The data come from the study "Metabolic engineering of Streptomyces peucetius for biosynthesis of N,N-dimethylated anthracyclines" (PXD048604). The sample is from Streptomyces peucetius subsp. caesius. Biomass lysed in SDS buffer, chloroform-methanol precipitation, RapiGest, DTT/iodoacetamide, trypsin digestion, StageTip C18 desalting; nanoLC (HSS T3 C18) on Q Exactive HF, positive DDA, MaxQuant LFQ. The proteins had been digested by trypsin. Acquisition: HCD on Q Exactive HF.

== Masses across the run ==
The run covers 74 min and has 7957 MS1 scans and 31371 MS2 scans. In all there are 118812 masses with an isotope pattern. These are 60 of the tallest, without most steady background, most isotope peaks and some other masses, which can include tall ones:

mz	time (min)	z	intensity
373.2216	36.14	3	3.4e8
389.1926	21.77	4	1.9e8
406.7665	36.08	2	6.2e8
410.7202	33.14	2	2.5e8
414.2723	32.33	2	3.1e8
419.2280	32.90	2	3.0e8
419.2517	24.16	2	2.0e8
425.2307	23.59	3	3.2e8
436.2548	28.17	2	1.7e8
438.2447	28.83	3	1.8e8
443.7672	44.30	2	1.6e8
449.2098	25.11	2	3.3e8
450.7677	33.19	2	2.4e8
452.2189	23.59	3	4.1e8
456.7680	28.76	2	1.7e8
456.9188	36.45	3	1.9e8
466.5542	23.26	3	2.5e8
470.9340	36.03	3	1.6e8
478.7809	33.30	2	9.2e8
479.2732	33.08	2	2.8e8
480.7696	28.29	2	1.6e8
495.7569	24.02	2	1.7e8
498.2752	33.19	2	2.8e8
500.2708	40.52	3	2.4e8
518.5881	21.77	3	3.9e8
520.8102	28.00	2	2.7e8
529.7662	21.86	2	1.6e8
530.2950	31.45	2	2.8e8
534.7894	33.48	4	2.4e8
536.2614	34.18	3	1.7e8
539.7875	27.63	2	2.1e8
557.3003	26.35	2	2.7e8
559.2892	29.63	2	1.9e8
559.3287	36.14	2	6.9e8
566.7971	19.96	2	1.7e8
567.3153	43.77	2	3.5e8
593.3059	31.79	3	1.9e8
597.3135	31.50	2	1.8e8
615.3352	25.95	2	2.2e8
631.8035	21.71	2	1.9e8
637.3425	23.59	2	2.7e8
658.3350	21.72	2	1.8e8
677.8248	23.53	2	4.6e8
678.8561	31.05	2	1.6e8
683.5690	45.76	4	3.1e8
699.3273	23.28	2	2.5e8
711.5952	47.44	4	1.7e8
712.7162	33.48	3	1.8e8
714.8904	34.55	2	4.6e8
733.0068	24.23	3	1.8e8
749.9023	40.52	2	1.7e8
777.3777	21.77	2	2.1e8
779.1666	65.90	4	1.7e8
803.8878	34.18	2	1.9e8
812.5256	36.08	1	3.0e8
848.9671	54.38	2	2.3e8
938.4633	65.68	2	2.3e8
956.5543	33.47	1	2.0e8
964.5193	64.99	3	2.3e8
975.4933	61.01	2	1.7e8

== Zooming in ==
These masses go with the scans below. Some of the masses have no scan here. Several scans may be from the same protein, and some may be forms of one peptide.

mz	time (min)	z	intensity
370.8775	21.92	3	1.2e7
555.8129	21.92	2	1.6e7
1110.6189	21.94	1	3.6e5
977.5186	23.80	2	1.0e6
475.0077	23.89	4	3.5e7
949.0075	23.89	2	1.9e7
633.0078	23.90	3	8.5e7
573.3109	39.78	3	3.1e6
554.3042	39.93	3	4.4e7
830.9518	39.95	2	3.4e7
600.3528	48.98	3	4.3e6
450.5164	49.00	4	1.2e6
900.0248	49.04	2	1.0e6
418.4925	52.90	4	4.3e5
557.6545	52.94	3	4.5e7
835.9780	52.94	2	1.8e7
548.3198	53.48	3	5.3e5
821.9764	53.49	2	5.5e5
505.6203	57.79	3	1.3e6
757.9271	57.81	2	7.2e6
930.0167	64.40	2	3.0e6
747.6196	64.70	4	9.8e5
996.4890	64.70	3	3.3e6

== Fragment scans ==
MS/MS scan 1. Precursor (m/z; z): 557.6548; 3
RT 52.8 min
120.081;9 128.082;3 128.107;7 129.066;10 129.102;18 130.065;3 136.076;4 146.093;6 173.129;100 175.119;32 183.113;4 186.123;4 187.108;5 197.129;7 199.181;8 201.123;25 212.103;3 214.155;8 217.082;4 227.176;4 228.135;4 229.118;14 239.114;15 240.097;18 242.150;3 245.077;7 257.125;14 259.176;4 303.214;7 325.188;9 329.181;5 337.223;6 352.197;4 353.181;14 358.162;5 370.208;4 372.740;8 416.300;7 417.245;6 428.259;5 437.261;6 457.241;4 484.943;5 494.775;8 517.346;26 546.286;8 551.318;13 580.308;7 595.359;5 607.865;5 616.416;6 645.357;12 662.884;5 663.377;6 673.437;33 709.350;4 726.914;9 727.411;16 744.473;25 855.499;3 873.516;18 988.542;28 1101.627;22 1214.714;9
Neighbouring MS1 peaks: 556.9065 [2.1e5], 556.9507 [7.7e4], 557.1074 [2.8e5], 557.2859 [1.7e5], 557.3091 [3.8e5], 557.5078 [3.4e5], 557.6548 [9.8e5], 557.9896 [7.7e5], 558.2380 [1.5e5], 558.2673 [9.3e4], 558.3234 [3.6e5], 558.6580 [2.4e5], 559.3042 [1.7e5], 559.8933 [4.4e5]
Explained peaks:
- y1, 175.119
- y2, 303.214
- y3, 416.300
- y4, 517.346
- y4(2+), 259.176
- y5, 616.416
- y6, 673.437
- y6(2+), 337.223
- y7, 744.473
- y7(2+), 372.740
- y8, 873.516
- y8(2+), 437.261
- y9, 988.542
- y9(2+), 494.775
- y10, 1101.627
- y10(2+), 551.318
- y11, 1214.714
- y11(2+), 607.865
- b2, 201.123
- b3, 329.181
- b4, 457.241
- y8-H2O, 855.499
- y8-H2O(2+), 428.259
- y12-H2O(2+), 662.884
- y12-NH3(2+), 663.377
- y13-H2O(2+), 726.914
- y13-NH3(2+), 727.411
- b2-H2O, 183.113
- a2, 173.129
- internal AG, 129.066
- internal IL-CO, 199.181
- internal QI-CO, 214.155
- internal DE-CO, 217.082
- internal IL, 227.176
- internal VQ, 228.135
- internal LD, 229.118
- internal QI, 242.150
- internal DE, 245.077
- internal QQ, 257.125
- internal LDE, 358.162
- internal QQI, 370.208
Assignment: TVQQILDEAGVTLKR
Confidence: 99%
Competing matches: none

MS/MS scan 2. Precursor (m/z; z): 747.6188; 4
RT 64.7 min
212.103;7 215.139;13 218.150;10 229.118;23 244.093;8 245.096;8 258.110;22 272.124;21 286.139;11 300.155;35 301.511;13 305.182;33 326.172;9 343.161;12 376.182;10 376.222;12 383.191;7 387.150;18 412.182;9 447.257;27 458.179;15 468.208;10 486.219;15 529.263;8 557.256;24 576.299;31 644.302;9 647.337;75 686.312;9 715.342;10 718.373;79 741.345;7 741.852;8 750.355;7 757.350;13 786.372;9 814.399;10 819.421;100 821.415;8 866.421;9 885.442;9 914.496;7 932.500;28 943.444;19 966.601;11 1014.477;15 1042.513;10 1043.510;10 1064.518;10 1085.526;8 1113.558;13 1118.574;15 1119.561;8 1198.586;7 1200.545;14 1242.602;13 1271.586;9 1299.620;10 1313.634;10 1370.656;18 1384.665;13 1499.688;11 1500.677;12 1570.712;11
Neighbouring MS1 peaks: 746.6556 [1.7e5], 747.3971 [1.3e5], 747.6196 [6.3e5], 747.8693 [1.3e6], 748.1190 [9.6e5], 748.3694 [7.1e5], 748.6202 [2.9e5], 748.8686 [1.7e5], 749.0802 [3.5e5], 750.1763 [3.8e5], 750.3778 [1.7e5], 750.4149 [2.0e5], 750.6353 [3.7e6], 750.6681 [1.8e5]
Explained peaks:
- y2, 218.150
- y3, 305.182
- y4, 376.222
- y5, 447.257
- y6, 576.299
- y7, 647.337
- y8, 718.373
- y9, 819.421
- y10, 932.500
- y12, 1118.574
- b3, 300.155
- b5, 486.219
- b6, 557.256
- b14, 1370.656
- b15, 1499.688
- b15(2+), 750.355
- y10-H2O, 914.496
- y14-NH3(2+), 644.302
- b5-H2O, 468.208
- b15-H2O(2+), 741.345
- a6, 529.263
- internal LT, 215.139
- internal EV, 229.118
- internal DAG, 244.093
- internal DAA, 258.110
- internal AAE, 272.124
- internal VDA, 286.139
- internal AAEA, 343.161
- internal DAAE, 387.150
- b15-H2O(2+) M+1, 741.852
Assignment: AEVDAAEAVADRATEALDAGELTAAEAASAK
Confidence: 99%
Competing matches: none

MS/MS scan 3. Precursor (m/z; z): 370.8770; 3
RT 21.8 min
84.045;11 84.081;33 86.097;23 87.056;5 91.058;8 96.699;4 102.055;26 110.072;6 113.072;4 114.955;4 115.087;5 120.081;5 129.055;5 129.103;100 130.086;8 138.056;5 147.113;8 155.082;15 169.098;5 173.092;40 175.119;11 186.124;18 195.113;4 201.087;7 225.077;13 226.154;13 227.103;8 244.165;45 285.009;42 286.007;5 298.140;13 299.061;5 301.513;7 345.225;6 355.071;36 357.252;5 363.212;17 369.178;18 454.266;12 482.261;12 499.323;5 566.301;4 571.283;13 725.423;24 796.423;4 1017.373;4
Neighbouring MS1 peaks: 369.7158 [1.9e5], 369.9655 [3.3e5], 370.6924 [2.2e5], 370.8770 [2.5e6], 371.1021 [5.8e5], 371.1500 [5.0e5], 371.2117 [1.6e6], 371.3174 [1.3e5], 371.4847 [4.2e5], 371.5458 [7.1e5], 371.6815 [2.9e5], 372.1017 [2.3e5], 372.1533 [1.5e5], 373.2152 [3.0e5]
Explained peaks:
- y1, 147.113
- y2, 244.165
- y3, 357.252
- y5, 499.323
- y7, 725.423
- y7(2+), 363.212
- b2, 201.087
- y1-H2O, 129.103
- y1-NH3, 130.086
- y2-H2O, 226.154
- b4-NH3, 369.178
- b6-NH3(2+), 298.140
- a2, 173.092
- internal PEAAL, 482.261
- immonium E-H2O, 84.045
- immonium K-NH3, 84.081
- immonium L/I, 86.097
- immonium E, 102.055
Assignment: AEGKPEAALPK
Confidence: 99%
Competing matches: none

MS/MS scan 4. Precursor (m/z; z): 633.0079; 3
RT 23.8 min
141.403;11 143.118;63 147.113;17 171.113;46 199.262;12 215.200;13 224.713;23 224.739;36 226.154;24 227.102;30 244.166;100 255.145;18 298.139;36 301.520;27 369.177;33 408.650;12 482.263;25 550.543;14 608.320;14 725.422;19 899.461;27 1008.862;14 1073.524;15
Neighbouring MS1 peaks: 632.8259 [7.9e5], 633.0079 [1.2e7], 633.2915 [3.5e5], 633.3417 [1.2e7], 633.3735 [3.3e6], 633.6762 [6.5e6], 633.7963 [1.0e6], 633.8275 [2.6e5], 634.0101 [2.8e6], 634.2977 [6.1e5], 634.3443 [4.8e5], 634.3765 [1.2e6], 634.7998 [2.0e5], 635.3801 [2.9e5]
Against scan 3, this peptide measures about 786.39 Da heavier. Recurring here: scan 3's y1, y2 and y7.
Explained peaks:
- y1, 147.113
- y2, 244.166
- y7, 725.422
- b2, 171.113
- y2-H2O, 226.154
- a2, 143.118
- internal PE, 227.102
- internal PEA, 298.139
- internal PEAA, 369.177
- internal PEAAL, 482.263
Assignment: VAEETTRAEGKPEAALPK
Confidence: 90%
Competing matches: none

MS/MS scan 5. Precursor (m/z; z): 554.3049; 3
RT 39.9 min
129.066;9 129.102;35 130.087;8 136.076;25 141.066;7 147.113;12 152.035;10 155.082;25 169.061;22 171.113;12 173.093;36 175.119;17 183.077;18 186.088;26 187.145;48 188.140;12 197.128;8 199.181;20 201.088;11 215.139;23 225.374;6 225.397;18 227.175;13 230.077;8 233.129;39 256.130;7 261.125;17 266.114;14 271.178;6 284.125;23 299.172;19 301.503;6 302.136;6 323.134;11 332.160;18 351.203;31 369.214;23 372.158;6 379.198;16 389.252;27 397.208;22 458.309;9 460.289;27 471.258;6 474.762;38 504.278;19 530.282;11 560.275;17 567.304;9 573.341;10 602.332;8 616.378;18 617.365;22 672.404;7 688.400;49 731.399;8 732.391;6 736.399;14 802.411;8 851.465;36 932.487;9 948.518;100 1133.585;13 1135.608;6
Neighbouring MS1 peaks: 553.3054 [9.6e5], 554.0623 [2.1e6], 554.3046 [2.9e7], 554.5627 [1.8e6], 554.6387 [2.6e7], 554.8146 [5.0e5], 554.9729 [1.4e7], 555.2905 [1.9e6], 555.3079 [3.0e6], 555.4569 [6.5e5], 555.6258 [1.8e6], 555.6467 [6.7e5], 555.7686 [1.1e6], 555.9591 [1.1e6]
Explained peaks:
- y1, 147.113
- y3, 389.252
- y4, 504.278
- y5, 617.365
- y6, 688.400
- y7, 851.465
- y8, 948.518
- y8(2+), 474.762
- y10(2+), 567.304
- b2, 201.088
- b3, 302.136
- y1-H2O, 129.102
- y1-NH3, 130.087
- y9-NH3(2+), 530.282
- b2-H2O, 183.077
- b3-H2O, 284.125
- b4-H2O, 397.208
- a2, 173.093
- internal LG, 171.113
- internal GQ, 186.088
- internal TL-CO, 187.145
- internal TL-H2O, 197.128
- internal LL-CO, 199.181
- internal TL, 215.139
- internal LL, 227.175
- internal DN, 230.077
- internal PY-CO, 233.129
- internal PY, 261.125
- internal LGQ, 299.172
- internal PYA, 332.160
- internal LDNK, 471.258
- internal PYALD, 560.275
- immonium Y, 136.076
Assignment: EATLLGQPYALDNKK
Confidence: 99%
Competing matches: none

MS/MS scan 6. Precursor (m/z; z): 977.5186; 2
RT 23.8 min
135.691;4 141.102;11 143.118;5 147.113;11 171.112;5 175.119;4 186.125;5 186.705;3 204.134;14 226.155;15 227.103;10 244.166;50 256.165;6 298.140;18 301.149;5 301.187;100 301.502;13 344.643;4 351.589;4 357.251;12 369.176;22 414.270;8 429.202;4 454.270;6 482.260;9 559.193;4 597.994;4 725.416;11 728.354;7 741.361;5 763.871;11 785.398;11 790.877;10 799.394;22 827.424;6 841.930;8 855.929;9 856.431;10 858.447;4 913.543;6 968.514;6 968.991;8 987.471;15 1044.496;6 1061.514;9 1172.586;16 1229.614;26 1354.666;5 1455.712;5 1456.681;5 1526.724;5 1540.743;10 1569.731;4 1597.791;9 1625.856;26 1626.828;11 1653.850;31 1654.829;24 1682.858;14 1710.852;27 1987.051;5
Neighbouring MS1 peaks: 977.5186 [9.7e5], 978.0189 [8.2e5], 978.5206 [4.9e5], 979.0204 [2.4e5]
Against scan 4, this peptide measures about 57.02 Da heavier. The peaks in common include scan 4's b2, y1, y2 and y7.
Explained peaks:
- y1, 147.113
- y2, 244.166
- y3, 357.251
- y7, 725.416
- b2, 171.112
- b4, 429.202
- b8, 858.447
- b9, 987.471
- b10, 1044.496
- b11, 1229.614
- b13, 1455.712
- b13(2+), 728.354
- b14, 1526.724
- b14(2+), 763.871
- b15, 1597.791
- b15(2+), 799.394
- b16, 1710.852
- b16(2+), 855.929
- y2-H2O, 226.155
- b15-NH3(2+), 790.877
- a2, 143.118
- precursor-H2O(2+), 968.514
- precursor-NH3(2+), 968.991
- internal AAL, 256.165
- internal PEA, 298.140
- internal PEAA, 369.176
- internal PEAAL, 482.260
- b16(2+) M+1, 856.431
Assignment: VAEETTRAEGK[+57.0215]PEAALPK
Confidence: 75%
Competing matches: something unlisted, probability 25%

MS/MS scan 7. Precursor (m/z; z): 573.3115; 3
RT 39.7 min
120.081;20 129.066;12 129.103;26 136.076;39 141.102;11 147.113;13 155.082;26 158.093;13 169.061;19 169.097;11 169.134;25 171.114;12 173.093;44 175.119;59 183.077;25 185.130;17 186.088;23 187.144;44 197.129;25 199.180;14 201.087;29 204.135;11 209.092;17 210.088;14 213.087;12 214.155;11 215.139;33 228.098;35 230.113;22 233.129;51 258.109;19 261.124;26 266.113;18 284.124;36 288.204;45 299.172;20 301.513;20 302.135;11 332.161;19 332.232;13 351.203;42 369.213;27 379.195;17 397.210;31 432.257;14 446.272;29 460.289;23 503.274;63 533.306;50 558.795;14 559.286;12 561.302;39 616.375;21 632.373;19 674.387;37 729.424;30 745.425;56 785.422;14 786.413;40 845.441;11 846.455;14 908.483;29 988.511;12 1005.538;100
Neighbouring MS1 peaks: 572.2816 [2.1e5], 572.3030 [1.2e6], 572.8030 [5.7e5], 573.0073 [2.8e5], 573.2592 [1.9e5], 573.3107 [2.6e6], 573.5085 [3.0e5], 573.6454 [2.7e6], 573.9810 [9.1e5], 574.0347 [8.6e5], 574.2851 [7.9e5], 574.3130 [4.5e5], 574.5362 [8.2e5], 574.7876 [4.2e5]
Compared with scan 5, this peptide measures about 57.02 Da heavier. Shared peaks include scan 5's b2, b3 and y1. Shifted by that mass: that scan's y3 to 446.272, y4 to 561.302, y5 to 674.387, y6 to 745.425, y7 to 908.483.
Explained peaks:
- y1, 147.113
- y2, 332.232
- y3, 446.272
- y4, 561.302
- y5, 674.387
- y6, 745.425
- y7, 908.483
- y8, 1005.538
- y8(2+), 503.274
- b2, 201.087
- b3, 302.135
- b14(2+), 786.413
- y1-H2O, 129.103
- y8-NH3, 988.511
- y9-NH3(2+), 558.795
- b2-H2O, 183.077
- b3-H2O, 284.124
- b4-H2O, 397.210
- a2, 173.093
- internal LGQ, 299.172
- internal PYA, 332.161
- immonium Y, 136.076
Assignment: EATLLGQPYALDNK[+57.0215]K
Confidence: 70%
Competing matches: something unlisted, probability 30%

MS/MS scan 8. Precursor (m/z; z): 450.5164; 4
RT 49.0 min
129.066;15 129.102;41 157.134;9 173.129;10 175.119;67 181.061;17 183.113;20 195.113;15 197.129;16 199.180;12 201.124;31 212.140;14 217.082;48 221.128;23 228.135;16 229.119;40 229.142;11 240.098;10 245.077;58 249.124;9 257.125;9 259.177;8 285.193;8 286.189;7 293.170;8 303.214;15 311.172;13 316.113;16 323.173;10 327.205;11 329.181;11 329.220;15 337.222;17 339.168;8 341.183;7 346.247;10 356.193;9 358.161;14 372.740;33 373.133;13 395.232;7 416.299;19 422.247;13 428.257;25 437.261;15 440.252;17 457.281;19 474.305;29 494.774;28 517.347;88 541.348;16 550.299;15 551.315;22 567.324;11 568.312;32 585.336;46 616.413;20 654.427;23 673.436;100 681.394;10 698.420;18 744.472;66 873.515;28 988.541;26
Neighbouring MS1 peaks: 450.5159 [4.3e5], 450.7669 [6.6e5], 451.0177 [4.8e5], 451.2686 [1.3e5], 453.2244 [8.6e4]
Compared with scan 1, the neutral mass is about 128.09 Da heavier. The peaks in common include scan 1's y6(2+), y7, y7(2+), y8, y8(2+), y9, y9(2+) and y10(2+). Moved by the same mass: that scan's b2 to 329.220 (b3 here), b3 to 457.281 (b4 here), b4 to 585.336 (b5 here).
Explained peaks:
- y1, 175.119
- y2, 303.214
- y3, 416.299
- y4, 517.347
- y4(2+), 259.177
- y5, 616.413
- y6, 673.436
- y6(2+), 337.222
- y7, 744.472
- y7(2+), 372.740
- y8, 873.515
- y8(2+), 437.261
- y9, 988.541
- y9(2+), 494.774
- y10(2+), 551.315
- b3, 329.220
- b4, 457.281
- b4(2+), 229.142
- b5, 585.336
- b5(2+), 293.170
- b6, 698.420
- y2-NH3, 286.189
- y8-H2O(2+), 428.257
- b2-H2O, 212.140
- b4-NH3, 440.252
- b5-H2O, 567.324
- b5-NH3, 568.312
- b6-NH3, 681.394
- internal AG, 129.066
- internal TV-CO, 173.129
- internal TV-H2O, 183.113
- internal TV, 201.124
- internal DE-CO, 217.082
- internal VQ, 228.135
- internal LD, 229.119
- internal DE, 245.077
- internal QQ, 257.125
- internal TVQ-H2O, 311.172
- internal DEA, 316.113
- internal TVQ, 329.181
- internal VQQ, 356.193
- internal LDE, 358.161
- internal DEAG, 373.133
Assignment: KTVQQILDEAGVTLKR
Confidence: 99%
Competing matches: none

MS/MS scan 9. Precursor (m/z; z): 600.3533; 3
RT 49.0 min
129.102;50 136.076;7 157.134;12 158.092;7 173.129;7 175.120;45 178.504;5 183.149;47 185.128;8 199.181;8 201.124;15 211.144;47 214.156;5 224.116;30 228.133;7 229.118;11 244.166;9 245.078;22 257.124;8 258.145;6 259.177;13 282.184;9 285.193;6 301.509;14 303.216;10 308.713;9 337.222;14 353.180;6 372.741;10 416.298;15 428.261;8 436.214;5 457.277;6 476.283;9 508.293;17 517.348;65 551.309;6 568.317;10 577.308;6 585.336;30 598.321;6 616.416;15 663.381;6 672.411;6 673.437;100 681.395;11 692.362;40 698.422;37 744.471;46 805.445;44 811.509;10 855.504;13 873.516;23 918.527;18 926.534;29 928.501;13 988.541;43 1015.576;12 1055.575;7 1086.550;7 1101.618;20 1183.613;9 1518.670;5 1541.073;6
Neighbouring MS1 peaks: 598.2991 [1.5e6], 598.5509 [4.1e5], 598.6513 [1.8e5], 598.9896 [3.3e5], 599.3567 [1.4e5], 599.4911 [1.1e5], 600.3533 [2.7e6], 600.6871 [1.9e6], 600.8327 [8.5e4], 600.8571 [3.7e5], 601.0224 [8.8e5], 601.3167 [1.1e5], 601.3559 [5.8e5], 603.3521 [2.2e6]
Same neutral mass as scan 8, at another charge and at about the same time. Recurring here: scan 8's y4(2+), y5, y6, y6(2+), y7, y7(2+), y8 and y9.
Explained peaks:
- y1, 175.120
- y2, 303.216
- y3, 416.298
- y4, 517.348
- y4(2+), 259.177
- y5, 616.416
- y5(2+), 308.713
- y6, 673.437
- y6(2+), 337.222
- y7, 744.471
- y7(2+), 372.741
- y8, 873.516
- y9, 988.541
- y10, 1101.618
- b4, 457.277
- b5, 585.336
- b6, 698.422
- b7, 811.509
- b8, 926.534
- b9, 1055.575
- y1-NH3, 158.092
- y8-H2O, 855.504
- y8-H2O(2+), 428.261
- y12-NH3(2+), 663.381
- b5-NH3, 568.317
- b6-NH3, 681.395
- internal TV-CO, 173.129
- internal TV, 201.124
- internal VQ, 228.133
- internal LD, 229.118
- internal DE, 245.078
- internal QQ, 257.124
- internal GVT, 258.145
Assignment: KTVQQILDEAGVTLKR
Confidence: 99%
Competing matches: none

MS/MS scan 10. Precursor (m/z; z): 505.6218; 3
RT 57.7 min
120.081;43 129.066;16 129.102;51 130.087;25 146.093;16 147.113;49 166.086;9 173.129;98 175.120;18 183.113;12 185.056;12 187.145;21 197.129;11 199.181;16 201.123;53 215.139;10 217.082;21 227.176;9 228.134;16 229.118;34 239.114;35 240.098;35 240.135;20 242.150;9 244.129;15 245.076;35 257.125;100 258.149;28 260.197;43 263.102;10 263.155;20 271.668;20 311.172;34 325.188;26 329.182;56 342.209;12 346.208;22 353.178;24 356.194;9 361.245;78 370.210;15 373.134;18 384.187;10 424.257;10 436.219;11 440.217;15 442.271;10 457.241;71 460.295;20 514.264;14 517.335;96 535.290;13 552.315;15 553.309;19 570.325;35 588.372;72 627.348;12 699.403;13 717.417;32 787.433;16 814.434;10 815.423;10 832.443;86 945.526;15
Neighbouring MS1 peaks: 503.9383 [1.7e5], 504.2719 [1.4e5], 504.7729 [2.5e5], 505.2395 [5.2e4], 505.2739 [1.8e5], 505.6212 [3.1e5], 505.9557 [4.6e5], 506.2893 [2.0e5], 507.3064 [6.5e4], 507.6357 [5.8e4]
Against scan 1, this peptide measures about 156.10 Da lighter. The peaks in common include that scan's b2, b3 and b4. Shifted by that mass: that scan's y2 to 147.113 (y1 here), y3 to 260.197 (y2 here), y4 to 361.245 (y3 here), y6 to 517.335 (y5 here), y7 to 588.372 (y6 here).
Explained peaks:
- y1, 147.113
- y2, 260.197
- y3, 361.245
- y5, 517.335
- y6, 588.372
- y7, 717.417
- y8, 832.443
- y9, 945.526
- b2, 201.123
- b3, 329.182
- b4, 457.241
- b5, 570.325
- y1-H2O, 129.102
- y1-NH3, 130.087
- y7-H2O, 699.403
- y8-H2O, 814.434
- b2-H2O, 183.113
- b3-H2O, 311.172
- b4-NH3, 440.217
- b5-H2O, 552.315
- a2, 173.129
- internal AG, 129.066
- internal TL-CO, 187.145
- internal TL-H2O, 197.129
- internal IL-CO, 199.181
- internal TL, 215.139
- internal DE-CO, 217.082
- internal IL, 227.176
- internal VQ, 228.134
- internal LD, 229.118
- internal QI, 242.150
- internal DE, 245.076
- internal QQ, 257.125
- internal VQQ, 356.194
- internal QQI, 370.210
- internal DEAG, 373.134
Assignment: TVQQILDEAGVTLK
Confidence: 99%
Competing matches: none

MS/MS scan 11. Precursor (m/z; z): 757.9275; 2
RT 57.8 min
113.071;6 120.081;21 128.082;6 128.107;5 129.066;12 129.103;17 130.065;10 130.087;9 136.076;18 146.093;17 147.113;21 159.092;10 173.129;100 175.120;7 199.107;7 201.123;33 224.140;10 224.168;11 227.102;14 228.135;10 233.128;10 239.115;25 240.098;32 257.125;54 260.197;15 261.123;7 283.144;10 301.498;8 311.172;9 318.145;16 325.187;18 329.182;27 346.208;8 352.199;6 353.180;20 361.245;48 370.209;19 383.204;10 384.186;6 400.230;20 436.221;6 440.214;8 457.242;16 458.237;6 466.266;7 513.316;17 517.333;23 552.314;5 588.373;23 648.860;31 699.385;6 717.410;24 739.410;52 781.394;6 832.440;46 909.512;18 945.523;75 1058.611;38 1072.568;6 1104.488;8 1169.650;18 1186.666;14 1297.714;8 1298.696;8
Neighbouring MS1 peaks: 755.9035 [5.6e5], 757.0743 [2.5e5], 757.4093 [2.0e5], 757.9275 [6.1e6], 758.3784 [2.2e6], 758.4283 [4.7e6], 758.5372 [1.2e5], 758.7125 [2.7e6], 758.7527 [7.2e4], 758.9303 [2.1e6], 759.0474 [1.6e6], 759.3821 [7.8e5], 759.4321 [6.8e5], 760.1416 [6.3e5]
The same neutral mass as scan 10, in a different charge state and at about the same time. Recurring here: that scan's y1, y2, y3, y5, y6, y7, y8 and y9.
Explained peaks:
- y1, 147.113
- y2, 260.197
- y3, 361.245
- y5, 517.333
- y6, 588.373
- y7, 717.410
- y8, 832.440
- y9, 945.523
- y10, 1058.611
- y11, 1186.666
- b2, 201.123
- b3, 329.182
- b4, 457.242
- y1-H2O, 129.103
- y1-NH3, 130.087
- y11-NH3, 1169.650
- y12-H2O(2+), 648.860
- b3-H2O, 311.172
- b4-NH3, 440.214
- b5-H2O, 552.314
- a2, 173.129
- internal AG, 129.066
- internal VQ, 228.135
- internal QQ, 257.125
- internal QQI, 370.209
Assignment: TVQQILDEAGVTLK
Confidence: 99%
Competing matches: none
Likely interfering peptide: FYGSPHAGTWPYGLPELPGAR (3+, m/z 758.38): y1 175.120, y4 400.230, y5 513.316, y7 739.410, y9 909.512, b10 1104.488

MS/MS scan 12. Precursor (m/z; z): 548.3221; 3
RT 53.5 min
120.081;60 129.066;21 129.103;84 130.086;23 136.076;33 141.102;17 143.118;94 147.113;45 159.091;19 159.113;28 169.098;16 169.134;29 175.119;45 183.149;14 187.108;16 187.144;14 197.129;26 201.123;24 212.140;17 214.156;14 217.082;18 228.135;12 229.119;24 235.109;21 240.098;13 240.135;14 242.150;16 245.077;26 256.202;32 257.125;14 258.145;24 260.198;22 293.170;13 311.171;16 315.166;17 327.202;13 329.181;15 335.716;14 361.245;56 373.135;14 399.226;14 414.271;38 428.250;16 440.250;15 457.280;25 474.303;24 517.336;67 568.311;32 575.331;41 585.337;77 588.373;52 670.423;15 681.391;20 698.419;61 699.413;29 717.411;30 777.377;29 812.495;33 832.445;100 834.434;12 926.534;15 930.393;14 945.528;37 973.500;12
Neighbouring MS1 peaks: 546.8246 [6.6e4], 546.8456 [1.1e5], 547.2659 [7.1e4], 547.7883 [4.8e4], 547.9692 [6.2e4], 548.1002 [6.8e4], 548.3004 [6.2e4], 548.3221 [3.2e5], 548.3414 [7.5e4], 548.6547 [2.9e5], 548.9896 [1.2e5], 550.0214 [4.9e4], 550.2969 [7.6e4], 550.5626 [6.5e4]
Relative to scan 10, the neutral mass is about 128.10 Da heavier. Shared peaks include scan 10's y1, y2, y3, y5, y6, y7, y8 and y9. Moved by the same mass: scan 10's b3 to 457.280 (b4 here), b4 to 585.337 (b5 here), b5 to 698.419 (b6 here).
Explained peaks:
- y1, 147.113
- y2, 260.198
- y3, 361.245
- y5, 517.336
- y6, 588.373
- y7, 717.411
- y8, 832.445
- y9, 945.528
- b4, 457.280
- b5, 585.337
- b5(2+), 293.170
- b6, 698.419
- b8, 926.534
- y1-H2O, 129.103
- y1-NH3, 130.086
- y7-H2O, 699.413
- b2-H2O, 212.140
- b4-NH3, 440.250
- b5-NH3, 568.311
- b6-NH3, 681.391
- a6, 670.423
- internal AGV, 228.135
- internal GVT-H2O, 240.135
- internal GVT, 258.145
- internal TVQ-H2O, 311.171
- internal TVQ, 329.181
- internal DEAG, 373.135
Assignment: KTVQQILDEAGVTLK
Confidence: 90%
Competing matches: none

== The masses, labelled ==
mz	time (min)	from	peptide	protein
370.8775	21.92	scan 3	AEGKPEAALPK	tsf
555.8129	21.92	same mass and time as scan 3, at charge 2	AEGKPEAALPK	tsf
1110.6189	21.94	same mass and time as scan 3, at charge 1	AEGKPEAALPK	tsf
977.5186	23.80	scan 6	VAEETTRAEGK[+57.0215]PEAALPK (uncertain)	tsf, if the peptide is right
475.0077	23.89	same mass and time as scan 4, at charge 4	VAEETTRAEGKPEAALPK	tsf
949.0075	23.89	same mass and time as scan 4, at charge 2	VAEETTRAEGKPEAALPK	tsf
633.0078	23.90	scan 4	VAEETTRAEGKPEAALPK	tsf
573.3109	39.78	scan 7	EATLLGQPYALDNK[+57.0215]K (uncertain)	tsf, if the peptide is right
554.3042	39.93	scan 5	EATLLGQPYALDNKK	tsf
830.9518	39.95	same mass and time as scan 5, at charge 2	EATLLGQPYALDNKK	tsf
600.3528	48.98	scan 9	KTVQQILDEAGVTLKR	tsf
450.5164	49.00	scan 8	KTVQQILDEAGVTLKR	tsf
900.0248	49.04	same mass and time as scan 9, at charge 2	KTVQQILDEAGVTLKR	tsf
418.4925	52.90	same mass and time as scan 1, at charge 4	TVQQILDEAGVTLKR	tsf
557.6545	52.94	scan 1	TVQQILDEAGVTLKR	tsf
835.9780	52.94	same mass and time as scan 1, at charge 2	TVQQILDEAGVTLKR	tsf
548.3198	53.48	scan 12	KTVQQILDEAGVTLK	tsf
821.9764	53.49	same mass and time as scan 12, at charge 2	KTVQQILDEAGVTLK	tsf
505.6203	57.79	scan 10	TVQQILDEAGVTLK	tsf
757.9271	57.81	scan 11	TVQQILDEAGVTLK	tsf
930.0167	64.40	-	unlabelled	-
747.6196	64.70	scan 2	AEVDAAEAVADRATEALDAGELTAAEAASAK	-
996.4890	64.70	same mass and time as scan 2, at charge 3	AEVDAAEAVADRATEALDAGELTAAEAASAK	-

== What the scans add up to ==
- Scans 1, 3, 4, 5, 8, 9, 10, 11 and 12: 7 peptides of Elongation factor Ts (tsf, A0ABY6ICE8). These scans cover residues 212-229 and 241-270 of its 278 residues. Scans 6 and 7 may belong here too.